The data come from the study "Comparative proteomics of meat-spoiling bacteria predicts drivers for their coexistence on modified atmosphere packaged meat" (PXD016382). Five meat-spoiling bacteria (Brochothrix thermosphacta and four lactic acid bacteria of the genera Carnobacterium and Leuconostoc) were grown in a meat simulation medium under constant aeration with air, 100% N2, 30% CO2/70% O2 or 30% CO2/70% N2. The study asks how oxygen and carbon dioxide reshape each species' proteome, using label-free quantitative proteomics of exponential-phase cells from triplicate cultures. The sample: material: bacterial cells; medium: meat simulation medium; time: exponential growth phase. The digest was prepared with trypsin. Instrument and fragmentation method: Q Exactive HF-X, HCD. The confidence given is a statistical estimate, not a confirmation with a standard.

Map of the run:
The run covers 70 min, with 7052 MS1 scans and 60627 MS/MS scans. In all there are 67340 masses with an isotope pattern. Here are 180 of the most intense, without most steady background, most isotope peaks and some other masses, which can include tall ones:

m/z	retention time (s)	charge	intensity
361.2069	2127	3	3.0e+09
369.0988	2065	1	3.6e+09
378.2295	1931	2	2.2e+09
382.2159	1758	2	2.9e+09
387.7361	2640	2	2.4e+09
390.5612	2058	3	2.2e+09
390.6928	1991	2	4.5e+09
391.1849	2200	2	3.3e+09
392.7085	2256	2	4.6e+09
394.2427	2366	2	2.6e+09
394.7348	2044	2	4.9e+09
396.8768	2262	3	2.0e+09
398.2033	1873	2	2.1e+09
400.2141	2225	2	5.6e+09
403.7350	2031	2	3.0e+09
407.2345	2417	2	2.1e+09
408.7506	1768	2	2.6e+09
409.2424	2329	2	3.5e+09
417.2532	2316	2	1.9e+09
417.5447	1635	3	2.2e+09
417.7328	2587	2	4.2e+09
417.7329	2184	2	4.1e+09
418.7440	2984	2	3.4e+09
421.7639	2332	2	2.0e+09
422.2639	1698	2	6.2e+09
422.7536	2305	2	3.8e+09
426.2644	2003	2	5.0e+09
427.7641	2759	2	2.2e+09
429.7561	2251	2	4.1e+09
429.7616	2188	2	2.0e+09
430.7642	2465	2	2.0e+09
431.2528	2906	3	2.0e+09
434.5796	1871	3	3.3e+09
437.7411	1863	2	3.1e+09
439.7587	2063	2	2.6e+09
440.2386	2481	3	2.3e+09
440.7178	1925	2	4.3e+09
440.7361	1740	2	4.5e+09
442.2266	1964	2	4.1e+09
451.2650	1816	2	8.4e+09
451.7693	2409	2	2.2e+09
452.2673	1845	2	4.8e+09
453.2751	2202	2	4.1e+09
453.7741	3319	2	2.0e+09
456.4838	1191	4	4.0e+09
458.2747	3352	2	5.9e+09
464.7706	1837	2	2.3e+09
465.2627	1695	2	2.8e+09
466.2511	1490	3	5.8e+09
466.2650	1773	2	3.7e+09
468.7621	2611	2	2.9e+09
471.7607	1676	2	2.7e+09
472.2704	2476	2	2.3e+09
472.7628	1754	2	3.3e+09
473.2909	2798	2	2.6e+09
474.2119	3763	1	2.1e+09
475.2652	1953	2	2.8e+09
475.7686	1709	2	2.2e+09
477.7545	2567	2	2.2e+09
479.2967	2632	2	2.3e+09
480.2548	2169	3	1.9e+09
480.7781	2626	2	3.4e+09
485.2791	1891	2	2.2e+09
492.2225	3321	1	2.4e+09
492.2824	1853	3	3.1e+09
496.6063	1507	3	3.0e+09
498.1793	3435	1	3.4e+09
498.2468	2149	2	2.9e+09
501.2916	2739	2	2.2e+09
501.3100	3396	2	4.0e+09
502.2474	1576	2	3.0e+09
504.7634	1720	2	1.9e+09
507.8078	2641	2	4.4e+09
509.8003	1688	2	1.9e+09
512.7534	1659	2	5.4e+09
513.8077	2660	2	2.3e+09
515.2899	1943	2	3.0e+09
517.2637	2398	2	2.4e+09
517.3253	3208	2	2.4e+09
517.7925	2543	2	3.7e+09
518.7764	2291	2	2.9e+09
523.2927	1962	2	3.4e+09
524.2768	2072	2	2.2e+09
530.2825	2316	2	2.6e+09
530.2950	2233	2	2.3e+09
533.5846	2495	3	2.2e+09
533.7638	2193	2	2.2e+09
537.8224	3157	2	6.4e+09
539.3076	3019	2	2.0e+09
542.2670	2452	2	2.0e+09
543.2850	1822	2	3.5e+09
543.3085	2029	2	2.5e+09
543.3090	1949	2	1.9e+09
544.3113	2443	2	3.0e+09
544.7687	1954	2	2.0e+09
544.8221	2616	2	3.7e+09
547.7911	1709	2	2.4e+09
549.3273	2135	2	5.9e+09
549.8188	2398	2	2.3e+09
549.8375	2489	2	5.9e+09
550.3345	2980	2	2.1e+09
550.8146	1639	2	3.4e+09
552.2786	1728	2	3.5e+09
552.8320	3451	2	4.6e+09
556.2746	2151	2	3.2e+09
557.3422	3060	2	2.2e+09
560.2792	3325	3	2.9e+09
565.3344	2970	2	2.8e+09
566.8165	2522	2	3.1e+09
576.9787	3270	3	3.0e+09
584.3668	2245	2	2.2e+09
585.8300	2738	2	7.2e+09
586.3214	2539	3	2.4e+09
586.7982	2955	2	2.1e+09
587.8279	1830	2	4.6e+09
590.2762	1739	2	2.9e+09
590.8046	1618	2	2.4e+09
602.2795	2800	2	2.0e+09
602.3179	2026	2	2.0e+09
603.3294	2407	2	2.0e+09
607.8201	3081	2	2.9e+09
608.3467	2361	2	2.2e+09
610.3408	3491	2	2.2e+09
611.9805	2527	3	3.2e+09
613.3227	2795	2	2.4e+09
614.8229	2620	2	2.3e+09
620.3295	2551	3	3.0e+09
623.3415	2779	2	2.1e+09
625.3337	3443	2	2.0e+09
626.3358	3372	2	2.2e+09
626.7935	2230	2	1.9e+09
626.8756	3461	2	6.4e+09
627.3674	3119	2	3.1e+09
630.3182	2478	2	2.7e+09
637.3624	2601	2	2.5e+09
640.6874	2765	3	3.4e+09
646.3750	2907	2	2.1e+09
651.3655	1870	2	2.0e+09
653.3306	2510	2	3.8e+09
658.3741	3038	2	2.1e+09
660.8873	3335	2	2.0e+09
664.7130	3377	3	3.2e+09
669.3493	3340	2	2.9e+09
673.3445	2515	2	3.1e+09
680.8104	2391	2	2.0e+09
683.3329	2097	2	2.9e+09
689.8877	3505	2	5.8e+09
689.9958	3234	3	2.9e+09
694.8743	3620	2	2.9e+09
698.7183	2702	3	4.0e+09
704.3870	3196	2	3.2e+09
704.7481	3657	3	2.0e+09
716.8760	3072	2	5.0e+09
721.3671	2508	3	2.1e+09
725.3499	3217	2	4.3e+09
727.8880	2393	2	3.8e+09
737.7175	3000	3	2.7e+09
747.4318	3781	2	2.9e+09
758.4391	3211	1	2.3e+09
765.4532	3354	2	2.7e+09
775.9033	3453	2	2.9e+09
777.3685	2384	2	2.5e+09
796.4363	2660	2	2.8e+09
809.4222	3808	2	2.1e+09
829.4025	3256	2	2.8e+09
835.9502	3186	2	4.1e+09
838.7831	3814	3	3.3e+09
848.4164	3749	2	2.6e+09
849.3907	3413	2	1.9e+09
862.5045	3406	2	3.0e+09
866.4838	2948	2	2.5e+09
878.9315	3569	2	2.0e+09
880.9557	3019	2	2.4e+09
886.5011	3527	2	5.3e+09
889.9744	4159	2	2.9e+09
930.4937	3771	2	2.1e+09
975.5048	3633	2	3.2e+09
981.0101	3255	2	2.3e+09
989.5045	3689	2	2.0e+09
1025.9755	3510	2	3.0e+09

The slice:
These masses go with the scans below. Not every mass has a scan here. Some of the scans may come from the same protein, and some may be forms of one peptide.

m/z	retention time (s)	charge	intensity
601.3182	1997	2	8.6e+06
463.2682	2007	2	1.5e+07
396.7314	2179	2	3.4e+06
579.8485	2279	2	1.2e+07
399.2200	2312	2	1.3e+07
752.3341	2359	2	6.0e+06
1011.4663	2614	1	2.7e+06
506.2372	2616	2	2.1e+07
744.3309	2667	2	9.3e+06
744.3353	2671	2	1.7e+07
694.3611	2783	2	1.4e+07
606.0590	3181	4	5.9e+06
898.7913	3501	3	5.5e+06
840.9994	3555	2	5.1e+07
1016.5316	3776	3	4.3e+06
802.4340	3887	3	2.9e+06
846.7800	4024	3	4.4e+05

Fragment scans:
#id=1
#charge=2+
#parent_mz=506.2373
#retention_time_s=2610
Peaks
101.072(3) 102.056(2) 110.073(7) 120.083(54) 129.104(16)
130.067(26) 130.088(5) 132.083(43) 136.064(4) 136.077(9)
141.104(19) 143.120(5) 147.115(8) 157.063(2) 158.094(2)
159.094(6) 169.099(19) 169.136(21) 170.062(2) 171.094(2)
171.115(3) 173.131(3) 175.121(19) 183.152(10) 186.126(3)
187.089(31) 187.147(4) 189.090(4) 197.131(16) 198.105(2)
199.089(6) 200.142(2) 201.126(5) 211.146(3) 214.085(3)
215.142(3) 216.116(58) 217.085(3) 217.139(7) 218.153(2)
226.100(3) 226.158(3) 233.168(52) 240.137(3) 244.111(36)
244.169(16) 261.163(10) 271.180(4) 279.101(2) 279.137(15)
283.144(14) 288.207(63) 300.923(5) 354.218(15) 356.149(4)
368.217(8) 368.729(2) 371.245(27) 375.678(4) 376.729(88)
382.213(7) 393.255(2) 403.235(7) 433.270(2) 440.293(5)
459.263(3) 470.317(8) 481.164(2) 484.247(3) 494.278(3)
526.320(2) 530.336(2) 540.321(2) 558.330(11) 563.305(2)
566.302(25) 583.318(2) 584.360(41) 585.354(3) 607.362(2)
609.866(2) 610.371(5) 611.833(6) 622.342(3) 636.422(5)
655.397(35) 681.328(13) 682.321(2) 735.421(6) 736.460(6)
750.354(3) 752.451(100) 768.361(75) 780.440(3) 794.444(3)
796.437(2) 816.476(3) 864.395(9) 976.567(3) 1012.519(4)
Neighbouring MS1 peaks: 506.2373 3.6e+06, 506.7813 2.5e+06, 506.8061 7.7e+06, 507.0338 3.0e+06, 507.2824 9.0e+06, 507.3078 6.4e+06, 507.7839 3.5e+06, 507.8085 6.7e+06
Proposed sequence: GWSDYDLR 0.99
Matched peaks: 136.08 imm Y; 158.09 y1-NH3; 159.09 imm W; 175.12 y1; 216.12 a2; 226.10 b2-H2O; 244.11 b2; 271.18 y2-NH3; 288.21 y2; 375.68 y6-H2O++; 403.24 y3; 481.16 internal-SDYD; 566.30 y4; 681.33 y5; 750.35 y6-H2O; 768.36 y6

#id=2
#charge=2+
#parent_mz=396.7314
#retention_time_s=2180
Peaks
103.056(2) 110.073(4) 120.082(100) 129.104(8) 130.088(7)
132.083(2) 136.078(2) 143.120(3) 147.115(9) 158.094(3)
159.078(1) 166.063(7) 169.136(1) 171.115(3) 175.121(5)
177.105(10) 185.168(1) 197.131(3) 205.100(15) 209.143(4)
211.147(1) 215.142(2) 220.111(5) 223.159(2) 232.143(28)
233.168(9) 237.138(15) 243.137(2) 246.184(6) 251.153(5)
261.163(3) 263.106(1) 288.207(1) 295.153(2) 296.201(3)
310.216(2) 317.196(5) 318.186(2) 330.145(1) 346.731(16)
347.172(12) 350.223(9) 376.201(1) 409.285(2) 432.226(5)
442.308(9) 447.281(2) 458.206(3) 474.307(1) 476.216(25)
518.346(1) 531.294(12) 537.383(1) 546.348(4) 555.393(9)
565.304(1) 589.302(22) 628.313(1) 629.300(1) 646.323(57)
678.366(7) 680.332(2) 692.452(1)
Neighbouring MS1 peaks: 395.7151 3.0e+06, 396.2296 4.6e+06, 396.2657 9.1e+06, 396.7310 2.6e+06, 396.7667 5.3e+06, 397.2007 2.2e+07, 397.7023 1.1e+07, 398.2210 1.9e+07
Proposed sequence: IFVDAAR with an M+1 precursor 0.80; or something unlisted 0.20
Matched peaks: 120.08 imm F; 158.09 y1-NH3; 175.12 y1; 233.17 a2; 261.16 b2; 317.20 y3; 432.23 y4; 531.29 y5; 678.37 y6

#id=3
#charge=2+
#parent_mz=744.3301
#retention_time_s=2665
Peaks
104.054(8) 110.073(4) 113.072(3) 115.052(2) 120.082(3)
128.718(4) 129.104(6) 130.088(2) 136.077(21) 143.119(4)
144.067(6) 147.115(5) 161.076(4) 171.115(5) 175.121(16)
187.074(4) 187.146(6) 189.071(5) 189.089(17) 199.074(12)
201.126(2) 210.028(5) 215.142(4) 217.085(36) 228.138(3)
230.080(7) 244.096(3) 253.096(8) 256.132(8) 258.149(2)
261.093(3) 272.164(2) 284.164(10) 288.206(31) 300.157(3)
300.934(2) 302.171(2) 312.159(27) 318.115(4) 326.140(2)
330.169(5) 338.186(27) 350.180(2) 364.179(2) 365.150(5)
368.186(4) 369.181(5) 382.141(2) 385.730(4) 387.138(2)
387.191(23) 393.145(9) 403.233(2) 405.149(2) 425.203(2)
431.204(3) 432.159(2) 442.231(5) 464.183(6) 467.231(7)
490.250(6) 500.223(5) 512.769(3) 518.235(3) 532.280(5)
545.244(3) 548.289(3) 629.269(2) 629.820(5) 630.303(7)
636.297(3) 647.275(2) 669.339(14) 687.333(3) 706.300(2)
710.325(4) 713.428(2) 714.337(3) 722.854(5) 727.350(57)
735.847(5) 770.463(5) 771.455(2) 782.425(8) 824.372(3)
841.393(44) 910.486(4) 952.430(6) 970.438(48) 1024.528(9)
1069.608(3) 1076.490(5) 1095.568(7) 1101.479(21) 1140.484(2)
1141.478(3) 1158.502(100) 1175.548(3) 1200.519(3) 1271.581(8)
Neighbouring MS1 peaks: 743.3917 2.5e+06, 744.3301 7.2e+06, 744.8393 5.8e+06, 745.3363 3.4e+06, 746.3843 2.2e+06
Proposed sequence: DTIGMENPYEYR 0.90
Matched peaks: 104.05 imm M; 136.08 imm Y; 143.12 internal-IG-CO; 161.08 internal-GM-CO; 171.12 internal-IG; 175.12 y1; 187.15 internal-TI-CO; 189.07 internal-GM; 189.09 a2; 199.07 b2-H2O; 215.14 internal-TI; 217.09 b2; 244.10 internal-EN; 261.09 internal-ME; 272.16 internal-TIG; 302.17 a3; 312.16 b3-H2O; 318.12 internal-GME; 330.17 b3; 338.19 y2; 369.18 b4-H2O; 387.19 b4; 431.20 internal-IGME; 432.16 internal-GMEN; 467.23 y3; 500.22 b5-H2O; 518.24 b5; 629.27 b6-H2O; 636.30 y10++; 647.28 b6; 710.33 y5-NH3; 727.35 y5; 824.37 y6-NH3; 841.39 y6; 952.43 y7-H2O; 970.44 y7; 1101.48 y8; 1140.48 y9-H2O; 1141.48 y9-NH3; 1158.50 y9; 1271.58 y10

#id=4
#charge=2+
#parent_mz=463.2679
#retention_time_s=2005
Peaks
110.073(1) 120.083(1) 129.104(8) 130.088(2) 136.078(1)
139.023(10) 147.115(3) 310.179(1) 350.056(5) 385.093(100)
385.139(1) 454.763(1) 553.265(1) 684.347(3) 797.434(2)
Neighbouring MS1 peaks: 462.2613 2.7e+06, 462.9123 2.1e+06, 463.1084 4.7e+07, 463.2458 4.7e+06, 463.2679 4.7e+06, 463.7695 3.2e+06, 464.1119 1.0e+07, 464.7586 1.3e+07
Proposed sequence: KLSVGMYK 0.90
Matched peaks: 129.10 y1-H2O; 130.09 y1-NH3; 136.08 imm Y; 147.12 y1; 310.18 y2; 684.35 y6; 797.43 y7

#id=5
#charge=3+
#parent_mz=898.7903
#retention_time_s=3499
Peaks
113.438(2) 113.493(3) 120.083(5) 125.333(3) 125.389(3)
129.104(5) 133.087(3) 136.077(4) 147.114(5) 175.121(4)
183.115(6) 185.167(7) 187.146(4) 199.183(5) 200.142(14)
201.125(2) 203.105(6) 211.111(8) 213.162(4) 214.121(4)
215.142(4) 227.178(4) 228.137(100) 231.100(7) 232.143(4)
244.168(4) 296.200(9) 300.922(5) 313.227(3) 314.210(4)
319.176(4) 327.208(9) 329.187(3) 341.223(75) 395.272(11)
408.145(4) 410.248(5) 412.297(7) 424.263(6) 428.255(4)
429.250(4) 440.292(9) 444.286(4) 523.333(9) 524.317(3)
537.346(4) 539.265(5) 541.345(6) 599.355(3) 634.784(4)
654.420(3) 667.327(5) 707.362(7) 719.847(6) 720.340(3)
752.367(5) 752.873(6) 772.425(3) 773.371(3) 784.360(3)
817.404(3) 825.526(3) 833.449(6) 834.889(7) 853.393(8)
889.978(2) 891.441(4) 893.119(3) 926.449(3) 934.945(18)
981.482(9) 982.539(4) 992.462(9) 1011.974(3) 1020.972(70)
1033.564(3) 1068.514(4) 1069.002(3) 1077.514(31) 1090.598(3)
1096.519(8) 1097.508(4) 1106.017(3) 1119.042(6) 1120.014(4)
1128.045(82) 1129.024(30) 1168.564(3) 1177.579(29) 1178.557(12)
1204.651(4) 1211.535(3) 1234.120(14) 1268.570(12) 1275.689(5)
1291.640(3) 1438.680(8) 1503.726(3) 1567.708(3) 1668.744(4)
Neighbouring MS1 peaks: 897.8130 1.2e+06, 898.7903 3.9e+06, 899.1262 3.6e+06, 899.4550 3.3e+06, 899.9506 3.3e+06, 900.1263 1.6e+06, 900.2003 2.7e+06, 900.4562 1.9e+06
Proposed sequence: INLVTLGDSLTEGIGDDKGEQGYSGR 0.99
Matched peaks: 136.08 imm Y; 175.12 y1; 183.12 internal-VT-H2O; 185.17 internal-LV-CO; 187.15 internal-TL-CO; 200.14 a2; 201.13 internal-VT; 203.11 internal-TE-CO; 211.11 b2-NH3; 213.16 internal-LV; 215.14 internal-TL; 228.14 b2; 231.10 internal-TE; 232.14 y2; 296.20 internal-LVT-H2O; 313.23 a3; 314.21 internal-LVT; 319.18 y3; 327.21 internal-NLV; 341.22 b3; 412.30 a4; 428.26 internal-NLVT; 440.29 b4; 523.33 b5-H2O; 524.32 b5-NH3; 539.27 y5; 541.35 b5; 634.78 y12++; 654.42 b6; 667.33 y6; 719.85 y14++; 784.36 y15++; 834.89 y16++; 853.39 y8; 891.44 y17++; 893.12 p-NH3+++; 926.45 y18-NH3++; 934.95 y18++; 981.48 y9; 992.46 y19++; 1011.97 y20-H2O++; 1020.97 y20++; 1068.51 y21-H2O++; 1069.00 y21-NH3++; 1077.51 y21++; 1096.52 y10; 1119.04 y22-H2O++; 1128.05 y22++; 1168.56 y23-H2O++; 1177.58 y23++; 1211.54 y11; 1234.12 y24++; 1268.57 y12; 1438.68 y14; 1567.71 y15; 1668.74 y16

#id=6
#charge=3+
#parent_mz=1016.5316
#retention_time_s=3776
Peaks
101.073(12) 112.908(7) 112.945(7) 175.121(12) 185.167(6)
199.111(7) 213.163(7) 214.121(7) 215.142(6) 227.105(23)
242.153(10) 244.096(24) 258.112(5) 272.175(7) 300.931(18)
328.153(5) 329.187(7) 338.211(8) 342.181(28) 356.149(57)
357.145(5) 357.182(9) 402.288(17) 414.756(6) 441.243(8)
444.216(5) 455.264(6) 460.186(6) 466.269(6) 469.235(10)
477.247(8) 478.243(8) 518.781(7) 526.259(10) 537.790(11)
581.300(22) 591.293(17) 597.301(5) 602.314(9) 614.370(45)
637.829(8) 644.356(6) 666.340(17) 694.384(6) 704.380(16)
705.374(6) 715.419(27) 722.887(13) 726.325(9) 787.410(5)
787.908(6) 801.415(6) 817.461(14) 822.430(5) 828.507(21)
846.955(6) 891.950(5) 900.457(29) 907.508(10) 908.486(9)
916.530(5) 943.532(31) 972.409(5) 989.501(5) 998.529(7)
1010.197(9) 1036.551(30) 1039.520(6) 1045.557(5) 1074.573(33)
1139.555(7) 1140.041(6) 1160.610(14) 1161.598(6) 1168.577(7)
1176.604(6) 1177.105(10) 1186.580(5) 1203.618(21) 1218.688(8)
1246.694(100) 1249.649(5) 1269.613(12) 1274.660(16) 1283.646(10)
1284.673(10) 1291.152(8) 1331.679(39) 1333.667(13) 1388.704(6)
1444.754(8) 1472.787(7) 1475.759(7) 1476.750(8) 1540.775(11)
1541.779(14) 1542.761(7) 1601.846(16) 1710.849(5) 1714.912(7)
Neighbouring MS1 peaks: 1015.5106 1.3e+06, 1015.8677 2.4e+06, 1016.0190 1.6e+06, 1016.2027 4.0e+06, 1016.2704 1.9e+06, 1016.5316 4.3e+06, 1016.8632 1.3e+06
Proposed sequence: [Gln->pyro-Glu]-QLLQDLGREPTPEEIGAEMDLPTEKVR 0.80; or something unlisted 0.20
Matched peaks: 101.07 imm Q; 175.12 y1; 338.21 b3; 402.29 y3; 466.27 b4; 518.78 b9++; 581.30 b5; 614.37 y5-H2O; 694.38 b6; 907.51 b8; 1036.55 b9

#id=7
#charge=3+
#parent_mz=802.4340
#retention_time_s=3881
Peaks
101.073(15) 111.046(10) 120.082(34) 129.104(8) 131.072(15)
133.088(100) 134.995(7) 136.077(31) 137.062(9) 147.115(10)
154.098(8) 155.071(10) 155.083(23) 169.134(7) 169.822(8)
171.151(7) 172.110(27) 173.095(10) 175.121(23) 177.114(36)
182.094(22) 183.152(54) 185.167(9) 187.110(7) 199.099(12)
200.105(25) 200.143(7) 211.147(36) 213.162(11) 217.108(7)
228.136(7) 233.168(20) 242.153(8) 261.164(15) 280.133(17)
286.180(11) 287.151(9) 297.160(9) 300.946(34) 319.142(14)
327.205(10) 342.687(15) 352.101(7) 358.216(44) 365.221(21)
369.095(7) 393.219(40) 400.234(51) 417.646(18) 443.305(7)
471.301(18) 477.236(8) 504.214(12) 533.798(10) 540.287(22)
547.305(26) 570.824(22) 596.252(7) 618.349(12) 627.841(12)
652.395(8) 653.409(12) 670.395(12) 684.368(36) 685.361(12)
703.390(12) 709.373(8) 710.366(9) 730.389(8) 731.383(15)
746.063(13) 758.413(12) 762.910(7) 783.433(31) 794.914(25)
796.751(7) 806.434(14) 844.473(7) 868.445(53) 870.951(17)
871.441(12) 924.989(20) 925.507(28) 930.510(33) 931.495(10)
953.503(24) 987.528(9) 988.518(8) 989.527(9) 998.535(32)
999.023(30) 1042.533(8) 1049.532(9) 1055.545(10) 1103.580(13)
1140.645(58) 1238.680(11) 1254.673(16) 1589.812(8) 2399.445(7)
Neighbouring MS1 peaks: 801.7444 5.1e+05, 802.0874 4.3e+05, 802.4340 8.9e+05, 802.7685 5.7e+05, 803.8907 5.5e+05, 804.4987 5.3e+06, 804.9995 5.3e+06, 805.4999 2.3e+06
Proposed sequence: QAPIFIFGNYNPLFVHFPQR 0.99
Matched peaks: 101.07 a1; 120.08 imm F; 136.08 imm Y; 172.11 a2; 175.12 y1; 182.09 b2-H2O; 183.15 internal-PI-CO; 200.11 b2; 211.15 internal-PI; 233.17 internal-IF-CO; 261.16 internal-IF; 280.13 b3-NH3; 297.16 b3; 319.14 internal-FGN; 342.69 y5++; 358.22 internal-PIF; 393.22 b4-NH3; 400.23 y3; 471.30 internal-PIFI; 540.29 b5-NH3; 547.31 y4; 570.82 y9++; 627.84 y10++; 652.40 b6-H2O; 670.40 b6; 684.37 y5; 709.37 y11++; 783.43 y6; 794.91 y13++; 796.75 p-NH3+++; 868.45 y14++; 924.99 y15++; 930.51 y7; 988.52 b9; 989.53 b9 isotope; 998.54 y16++; 1103.58 y18++; 1140.65 y9; 1254.67 y10

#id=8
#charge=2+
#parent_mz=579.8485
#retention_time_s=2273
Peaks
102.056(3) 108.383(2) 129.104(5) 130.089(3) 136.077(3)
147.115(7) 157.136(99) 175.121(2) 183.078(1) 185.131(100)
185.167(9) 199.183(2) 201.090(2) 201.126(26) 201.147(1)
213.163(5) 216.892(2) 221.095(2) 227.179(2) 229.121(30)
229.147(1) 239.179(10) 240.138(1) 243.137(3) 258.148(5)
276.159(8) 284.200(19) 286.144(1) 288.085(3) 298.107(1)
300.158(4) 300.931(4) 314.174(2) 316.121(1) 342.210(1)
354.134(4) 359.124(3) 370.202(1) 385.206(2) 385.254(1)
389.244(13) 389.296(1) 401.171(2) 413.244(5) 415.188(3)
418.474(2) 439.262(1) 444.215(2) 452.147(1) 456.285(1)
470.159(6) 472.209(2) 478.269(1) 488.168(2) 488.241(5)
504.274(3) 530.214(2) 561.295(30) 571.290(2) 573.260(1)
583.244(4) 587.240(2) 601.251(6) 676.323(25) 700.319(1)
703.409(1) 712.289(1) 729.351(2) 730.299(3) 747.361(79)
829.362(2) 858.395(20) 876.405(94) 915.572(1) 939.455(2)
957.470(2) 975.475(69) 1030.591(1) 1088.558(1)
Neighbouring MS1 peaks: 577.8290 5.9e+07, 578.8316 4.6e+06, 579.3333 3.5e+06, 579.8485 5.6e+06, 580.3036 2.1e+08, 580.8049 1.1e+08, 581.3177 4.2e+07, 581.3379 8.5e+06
Proposed sequence: KDVLVQSLEK 0.90
Matched peaks: 102.06 imm E; 129.10 y1-H2O; 130.09 y1-NH3; 147.12 y1; 258.15 y2-H2O; 276.16 y2; 342.21 b6++; 389.24 y3; 439.26 b4-NH3; 456.29 b4; 703.41 y6; 915.57 y8; 1030.59 y9

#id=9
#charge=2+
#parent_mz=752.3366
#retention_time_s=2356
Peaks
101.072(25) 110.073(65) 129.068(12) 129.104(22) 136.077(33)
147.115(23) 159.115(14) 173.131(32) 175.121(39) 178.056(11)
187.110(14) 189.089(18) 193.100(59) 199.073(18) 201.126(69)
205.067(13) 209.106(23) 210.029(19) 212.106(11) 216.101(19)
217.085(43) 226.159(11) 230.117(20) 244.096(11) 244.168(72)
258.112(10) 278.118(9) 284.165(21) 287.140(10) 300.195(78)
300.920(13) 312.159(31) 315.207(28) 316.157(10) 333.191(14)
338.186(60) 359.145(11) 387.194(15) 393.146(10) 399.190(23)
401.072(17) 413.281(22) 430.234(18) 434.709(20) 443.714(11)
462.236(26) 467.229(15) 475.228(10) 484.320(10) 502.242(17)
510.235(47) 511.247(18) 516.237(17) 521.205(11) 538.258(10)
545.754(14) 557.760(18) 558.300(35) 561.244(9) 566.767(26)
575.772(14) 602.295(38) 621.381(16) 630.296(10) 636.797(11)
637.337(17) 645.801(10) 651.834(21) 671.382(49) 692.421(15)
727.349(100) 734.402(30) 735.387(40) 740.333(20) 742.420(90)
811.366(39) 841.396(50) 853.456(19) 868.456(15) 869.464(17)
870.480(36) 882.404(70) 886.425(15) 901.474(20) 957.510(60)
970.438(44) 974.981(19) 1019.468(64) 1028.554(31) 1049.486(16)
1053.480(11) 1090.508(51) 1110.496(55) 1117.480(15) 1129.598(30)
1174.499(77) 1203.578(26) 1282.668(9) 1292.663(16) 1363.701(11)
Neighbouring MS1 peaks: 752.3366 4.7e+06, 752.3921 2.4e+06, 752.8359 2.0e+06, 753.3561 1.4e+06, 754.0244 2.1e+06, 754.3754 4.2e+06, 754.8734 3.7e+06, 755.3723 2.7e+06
Relative to scan 3, this peptide measures about 16.01 Da heavier. The peaks in common include that scan's b2, b4, y1, y2, y3, y5, y6 and y7. Shifted by that mass: that scan's y8 to 1117.48, y9 to 1174.50.
Proposed sequence: DTIGM[Oxidation]ENPYEYR 0.99
Matched peaks: 136.08 imm Y; 175.12 y1; 189.09 a2; 199.07 b2-H2O; 217.09 b2; 312.16 b3-H2O; 338.19 y2; 387.19 b4; 467.23 y3; 630.30 y4; 727.35 y5; 841.40 y6; 970.44 y7; 1053.48 y8-CH4SO; 1110.50 y9-CH4SO; 1117.48 y8; 1174.50 y9

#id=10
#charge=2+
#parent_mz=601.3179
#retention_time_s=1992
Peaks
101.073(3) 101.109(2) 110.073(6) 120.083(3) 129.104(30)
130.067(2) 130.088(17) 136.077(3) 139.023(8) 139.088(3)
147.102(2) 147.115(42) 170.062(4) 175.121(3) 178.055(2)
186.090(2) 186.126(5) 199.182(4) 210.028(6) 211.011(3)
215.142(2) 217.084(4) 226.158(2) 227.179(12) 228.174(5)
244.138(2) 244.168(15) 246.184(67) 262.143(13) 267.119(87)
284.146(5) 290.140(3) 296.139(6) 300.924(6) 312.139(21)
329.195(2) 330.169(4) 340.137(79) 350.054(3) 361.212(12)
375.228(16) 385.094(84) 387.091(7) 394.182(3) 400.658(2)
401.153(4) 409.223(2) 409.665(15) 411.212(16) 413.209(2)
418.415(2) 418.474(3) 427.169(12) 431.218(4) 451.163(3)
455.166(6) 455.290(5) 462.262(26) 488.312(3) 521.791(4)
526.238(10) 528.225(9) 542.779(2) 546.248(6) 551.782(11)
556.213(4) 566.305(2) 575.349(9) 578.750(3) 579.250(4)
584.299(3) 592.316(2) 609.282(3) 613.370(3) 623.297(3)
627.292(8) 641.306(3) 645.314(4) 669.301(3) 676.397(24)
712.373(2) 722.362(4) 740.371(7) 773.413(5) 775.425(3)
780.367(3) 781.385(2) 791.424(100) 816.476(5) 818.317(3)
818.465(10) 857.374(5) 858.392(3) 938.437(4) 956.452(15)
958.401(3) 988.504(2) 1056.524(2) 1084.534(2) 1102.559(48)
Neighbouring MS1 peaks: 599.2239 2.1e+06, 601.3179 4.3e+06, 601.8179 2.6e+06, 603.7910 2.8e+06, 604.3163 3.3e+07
Proposed sequence: no reliable match

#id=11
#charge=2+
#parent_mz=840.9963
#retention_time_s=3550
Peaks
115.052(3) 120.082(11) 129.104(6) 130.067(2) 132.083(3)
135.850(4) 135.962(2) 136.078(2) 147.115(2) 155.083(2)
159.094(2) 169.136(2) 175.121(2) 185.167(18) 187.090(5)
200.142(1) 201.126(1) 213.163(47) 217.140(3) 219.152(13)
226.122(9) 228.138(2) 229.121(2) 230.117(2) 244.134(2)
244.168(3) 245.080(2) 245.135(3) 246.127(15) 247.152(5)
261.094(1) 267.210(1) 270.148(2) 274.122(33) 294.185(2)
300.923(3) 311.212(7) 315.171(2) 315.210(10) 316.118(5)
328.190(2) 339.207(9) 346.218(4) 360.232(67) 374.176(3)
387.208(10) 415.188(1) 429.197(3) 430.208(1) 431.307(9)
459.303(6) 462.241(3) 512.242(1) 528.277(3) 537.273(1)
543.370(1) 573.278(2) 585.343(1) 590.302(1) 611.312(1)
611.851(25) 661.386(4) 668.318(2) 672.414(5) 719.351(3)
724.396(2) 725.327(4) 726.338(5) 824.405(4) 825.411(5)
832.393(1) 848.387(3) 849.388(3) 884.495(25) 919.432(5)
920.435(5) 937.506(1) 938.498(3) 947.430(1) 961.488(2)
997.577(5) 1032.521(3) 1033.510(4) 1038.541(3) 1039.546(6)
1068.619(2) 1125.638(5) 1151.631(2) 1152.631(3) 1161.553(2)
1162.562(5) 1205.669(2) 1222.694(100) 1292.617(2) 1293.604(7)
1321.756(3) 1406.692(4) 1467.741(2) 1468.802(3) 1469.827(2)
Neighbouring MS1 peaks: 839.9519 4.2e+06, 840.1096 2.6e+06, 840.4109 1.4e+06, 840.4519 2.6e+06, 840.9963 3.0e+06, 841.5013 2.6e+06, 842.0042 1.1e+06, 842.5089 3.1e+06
Proposed sequence: IVFVPGALPDEVAVVR 0.99
Matched peaks: 120.08 imm F; 155.08 internal-PG; 175.12 y1; 185.17 a2; 201.13 internal-EV-CO; 213.16 b2; 226.12 internal-PGA; 229.12 internal-EV; 245.08 internal-DE; 339.21 internal-PGAL; 346.22 internal-VFV; 360.23 b3; 415.19 internal-DEVA; 431.31 a4; 459.30 b4; 512.24 internal-PDEVA; 543.37 y5; 611.31 internal-PDEVAV; 611.85 y12++; 661.39 y13++; 672.41 y6; 884.50 y8; 997.58 y9; 1068.62 y10; 1125.64 y11; 1205.67 y12-NH3; 1222.69 y12; 1321.76 y13

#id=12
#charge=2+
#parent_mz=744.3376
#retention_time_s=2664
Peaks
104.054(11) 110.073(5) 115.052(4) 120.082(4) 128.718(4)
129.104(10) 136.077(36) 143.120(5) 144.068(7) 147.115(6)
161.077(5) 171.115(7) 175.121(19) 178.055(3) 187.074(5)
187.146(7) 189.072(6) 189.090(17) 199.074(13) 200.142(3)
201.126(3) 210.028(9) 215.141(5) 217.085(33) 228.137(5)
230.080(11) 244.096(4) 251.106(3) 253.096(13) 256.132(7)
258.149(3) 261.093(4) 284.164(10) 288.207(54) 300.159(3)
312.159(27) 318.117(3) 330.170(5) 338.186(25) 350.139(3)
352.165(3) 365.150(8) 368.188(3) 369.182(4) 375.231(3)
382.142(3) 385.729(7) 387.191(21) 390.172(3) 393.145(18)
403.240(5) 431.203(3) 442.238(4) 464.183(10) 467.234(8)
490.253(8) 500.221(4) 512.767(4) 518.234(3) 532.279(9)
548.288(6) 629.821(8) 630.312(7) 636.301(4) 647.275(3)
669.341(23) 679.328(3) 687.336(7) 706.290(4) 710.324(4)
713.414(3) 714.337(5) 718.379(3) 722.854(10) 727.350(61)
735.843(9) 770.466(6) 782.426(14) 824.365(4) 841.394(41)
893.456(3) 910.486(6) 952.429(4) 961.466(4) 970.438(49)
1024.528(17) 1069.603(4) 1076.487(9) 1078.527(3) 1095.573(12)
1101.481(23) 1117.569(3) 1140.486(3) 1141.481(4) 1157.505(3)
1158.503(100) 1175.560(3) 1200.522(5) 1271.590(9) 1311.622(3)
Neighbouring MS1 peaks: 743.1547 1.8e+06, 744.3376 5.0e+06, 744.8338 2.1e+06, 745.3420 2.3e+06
Same precursor as scan 3 and at about the same time. The peaks in common include scan 3's y3, y5, y6, y7, y8, y9, y10 and y10++.
Proposed sequence: DTIGMENPYEYR 0.99
Matched peaks: 104.05 imm M; 136.08 imm Y; 143.12 internal-IG-CO; 161.08 internal-GM-CO; 171.12 internal-IG; 175.12 y1; 187.15 internal-TI-CO; 189.07 internal-GM; 189.09 a2; 199.07 b2-H2O; 215.14 internal-TI; 217.09 b2; 244.10 internal-EN; 261.09 internal-ME; 312.16 b3-H2O; 318.12 internal-GME; 330.17 b3; 338.19 y2; 369.18 b4-H2O; 387.19 b4; 390.17 internal-PYE; 431.20 internal-IGME; 467.23 y3; 500.22 b5-H2O; 518.23 b5; 636.30 y10++; 647.28 b6; 710.32 y5-NH3; 727.35 y5; 824.37 y6-NH3; 841.39 y6; 952.43 y7-H2O; 970.44 y7; 1101.48 y8; 1140.49 y9-H2O; 1141.48 y9-NH3; 1158.50 y9; 1271.59 y10

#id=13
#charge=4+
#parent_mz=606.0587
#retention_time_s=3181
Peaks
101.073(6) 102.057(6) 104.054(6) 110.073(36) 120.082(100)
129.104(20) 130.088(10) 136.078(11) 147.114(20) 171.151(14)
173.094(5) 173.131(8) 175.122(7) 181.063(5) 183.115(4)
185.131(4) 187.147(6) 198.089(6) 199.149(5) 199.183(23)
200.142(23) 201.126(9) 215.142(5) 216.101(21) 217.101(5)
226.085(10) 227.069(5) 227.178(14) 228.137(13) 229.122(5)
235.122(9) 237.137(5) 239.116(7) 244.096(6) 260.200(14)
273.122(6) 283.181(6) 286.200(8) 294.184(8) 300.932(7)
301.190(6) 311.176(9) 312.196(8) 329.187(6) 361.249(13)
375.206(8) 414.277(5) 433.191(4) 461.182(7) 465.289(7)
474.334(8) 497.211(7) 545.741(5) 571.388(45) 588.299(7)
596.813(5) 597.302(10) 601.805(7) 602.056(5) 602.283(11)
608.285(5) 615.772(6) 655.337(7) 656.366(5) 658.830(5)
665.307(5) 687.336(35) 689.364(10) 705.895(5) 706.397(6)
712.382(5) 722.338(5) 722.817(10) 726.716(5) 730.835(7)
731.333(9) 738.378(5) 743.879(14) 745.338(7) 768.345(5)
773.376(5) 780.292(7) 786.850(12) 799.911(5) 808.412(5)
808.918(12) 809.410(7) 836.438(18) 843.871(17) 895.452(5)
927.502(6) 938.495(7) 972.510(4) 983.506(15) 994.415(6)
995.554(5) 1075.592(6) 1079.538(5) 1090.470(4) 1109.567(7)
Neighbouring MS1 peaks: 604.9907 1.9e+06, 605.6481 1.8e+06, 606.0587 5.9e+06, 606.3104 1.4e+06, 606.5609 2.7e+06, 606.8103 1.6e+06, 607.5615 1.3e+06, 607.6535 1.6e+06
Proposed sequence: QDPHFDGVDVHVDQNFPLTIK 0.99
Matched peaks: 101.07 a1; 110.07 imm H; 120.08 imm F; 129.10 y1-H2O; 130.09 y1-NH3; 147.11 y1; 187.15 internal-LT-CO; 215.14 internal-LT; 216.10 a2; 217.10 a2 isotope; 226.09 b2-H2O; 227.07 b2-NH3; 235.12 internal-PH; 237.14 internal-VH; 244.10 b2; 260.20 y2; 286.20 y5++; 294.18 internal-PLT-H2O; 312.20 internal-PLT; 361.25 y3; 461.18 b4-NH3; 474.33 y4; 497.21 b9-H2O++; 571.39 y5; 601.81 p-NH3++++; 602.06 p-NH3++++ isotope; 615.77 b11-NH3++; 656.37 y11++; 665.31 b12-NH3++; 705.90 y12++; 706.40 y12++ isotope; 722.82 b13-NH3++; 726.72 y19+++; 731.33 b13++; 786.85 b14-NH3++; 843.87 b15-NH3++; 972.51 y17++; 1075.59 y9

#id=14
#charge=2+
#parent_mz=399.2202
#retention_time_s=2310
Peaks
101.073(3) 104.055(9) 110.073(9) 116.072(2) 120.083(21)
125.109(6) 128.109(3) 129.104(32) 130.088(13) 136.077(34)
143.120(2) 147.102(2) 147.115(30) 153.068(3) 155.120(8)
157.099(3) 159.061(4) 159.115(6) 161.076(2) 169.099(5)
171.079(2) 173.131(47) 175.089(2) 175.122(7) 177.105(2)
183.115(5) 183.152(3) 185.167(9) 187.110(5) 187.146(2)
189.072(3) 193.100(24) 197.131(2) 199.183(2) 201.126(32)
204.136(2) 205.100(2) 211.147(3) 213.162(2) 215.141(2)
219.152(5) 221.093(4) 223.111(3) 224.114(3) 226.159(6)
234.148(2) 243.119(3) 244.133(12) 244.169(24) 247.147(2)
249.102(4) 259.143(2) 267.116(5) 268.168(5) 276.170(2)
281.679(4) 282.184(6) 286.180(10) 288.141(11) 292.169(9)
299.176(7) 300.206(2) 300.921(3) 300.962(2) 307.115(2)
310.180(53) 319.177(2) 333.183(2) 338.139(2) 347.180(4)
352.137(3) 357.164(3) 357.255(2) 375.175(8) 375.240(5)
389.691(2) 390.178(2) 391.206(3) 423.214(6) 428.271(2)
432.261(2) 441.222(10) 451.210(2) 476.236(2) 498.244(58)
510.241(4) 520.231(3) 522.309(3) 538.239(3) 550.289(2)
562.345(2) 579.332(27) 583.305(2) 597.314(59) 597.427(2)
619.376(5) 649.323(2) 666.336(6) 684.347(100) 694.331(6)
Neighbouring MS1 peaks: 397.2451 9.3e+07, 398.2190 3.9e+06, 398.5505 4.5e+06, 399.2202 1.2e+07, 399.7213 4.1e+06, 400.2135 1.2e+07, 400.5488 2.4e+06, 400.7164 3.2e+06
Against scan 4, this peptide measures about 128.10 Da lighter. Recurring here: scan 4's y1, y2 and y6.
Proposed sequence: LSVGMYK 0.98
Matched peaks: 104.06 imm M; 129.10 y1-H2O; 130.09 y1-NH3; 136.08 imm Y; 147.12 y1; 157.10 internal-VG; 159.12 internal-SV-CO; 161.08 internal-GM-CO; 169.10 internal-SV-H2O; 173.13 a2; 183.12 b2-H2O; 187.11 internal-SV; 189.07 internal-GM; 201.13 b2; 244.13 internal-SVG; 282.18 b3-H2O; 288.14 internal-VGM; 292.17 y2-H2O; 310.18 y2; 352.14 internal-GMY; 375.18 internal-SVGM; 423.21 y3-H2O; 441.22 y3; 451.21 internal-VGMY; 498.24 y4; 597.31 y5; 666.34 y6-H2O; 684.35 y6

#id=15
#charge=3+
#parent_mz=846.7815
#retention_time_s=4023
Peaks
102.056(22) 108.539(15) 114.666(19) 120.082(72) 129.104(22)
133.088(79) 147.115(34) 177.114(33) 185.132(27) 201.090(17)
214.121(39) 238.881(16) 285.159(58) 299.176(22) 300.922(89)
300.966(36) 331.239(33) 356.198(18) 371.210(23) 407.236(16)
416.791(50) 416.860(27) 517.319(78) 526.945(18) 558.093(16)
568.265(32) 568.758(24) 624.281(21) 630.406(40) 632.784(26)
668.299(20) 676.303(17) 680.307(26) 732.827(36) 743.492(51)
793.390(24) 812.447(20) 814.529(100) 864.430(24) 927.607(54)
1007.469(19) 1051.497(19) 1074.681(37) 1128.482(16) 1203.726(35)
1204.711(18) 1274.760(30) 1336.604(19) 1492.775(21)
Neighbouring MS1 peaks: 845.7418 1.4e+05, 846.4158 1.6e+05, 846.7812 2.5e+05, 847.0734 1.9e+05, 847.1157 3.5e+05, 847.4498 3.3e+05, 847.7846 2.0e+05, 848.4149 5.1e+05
Proposed sequence: SDLPHTQNNQEAEFLALIWALK 0.99
Matched peaks: 102.06 imm E; 120.08 imm F; 129.10 y1-H2O; 147.12 y1; 185.13 internal-LA; 201.09 internal-EA; 331.24 y3; 371.21 internal-IWA; 517.32 y4; 568.27 b10++; 624.28 b11-NH3++; 630.41 y5; 632.78 b11++; 668.30 b12++; 732.83 b13++; 743.49 y6; 814.53 y7; 927.61 y8; 1007.47 b9; 1074.68 y9; 1203.73 y10; 1274.76 y11

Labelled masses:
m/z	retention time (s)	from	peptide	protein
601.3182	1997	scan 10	unlabelled	-
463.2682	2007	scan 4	KLSVGMYK	rlmD
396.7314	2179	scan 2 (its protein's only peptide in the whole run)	IFVDAAR with an M+1 precursor (uncertain)	Ribonuclease HI family protein (A0AB35FWU7), if the peptide is right (rests on one peptide)
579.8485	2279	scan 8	KDVLVQSLEK	rlmD
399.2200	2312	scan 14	LSVGMYK	rlmD
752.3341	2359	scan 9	DTIGM[Oxidation]ENPYEYR	rlmD
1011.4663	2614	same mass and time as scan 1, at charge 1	GWSDYDLR	rlmD
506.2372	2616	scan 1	GWSDYDLR	rlmD
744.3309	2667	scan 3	DTIGMENPYEYR	rlmD
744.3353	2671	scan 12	DTIGMENPYEYR	rlmD
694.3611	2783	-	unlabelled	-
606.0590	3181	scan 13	QDPHFDGVDVHVDQNFPLTIK	rlmD
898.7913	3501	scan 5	INLVTLGDSLTEGIGDDKGEQGYSGR	Lysophospholipase (A0AB35G073)
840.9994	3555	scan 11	IVFVPGALPDEVAVVR	rlmD (or a close relative)
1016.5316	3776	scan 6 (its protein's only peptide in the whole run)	[Gln->pyro-Glu]-QLLQDLGREPTPEEIGAEMDLPTEKVR (uncertain)	rpoD, if the peptide is right (rests on one peptide)
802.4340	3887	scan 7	QAPIFIFGNYNPLFVHFPQR	Lysophospholipase (A0AB35G073)
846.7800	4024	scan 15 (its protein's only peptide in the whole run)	SDLPHTQNNQEAEFLALIWALK	Ribonuclease HI family protein (A0AB35FWU7) (rests on one peptide)

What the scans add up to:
- Scans 1, 3, 4, 8, 9, 11, 12, 13 and 14: 7 peptides of 23S rRNA (Uracil(1939)-C(5))-methyltransferase RlmD (rlmD, A0AB35G1U5). These scans cover residues 38-58, 74-89, 141-150, 155-174 and 187-194 of its 498 residues. 1 of the peptides could also come from a close relative.
- Scans 5 and 7: 2 peptides of Lysophospholipase (KII88_06225, A0AB35G073). These scans cover residues 49-74 and 175-194 of its 308 residues.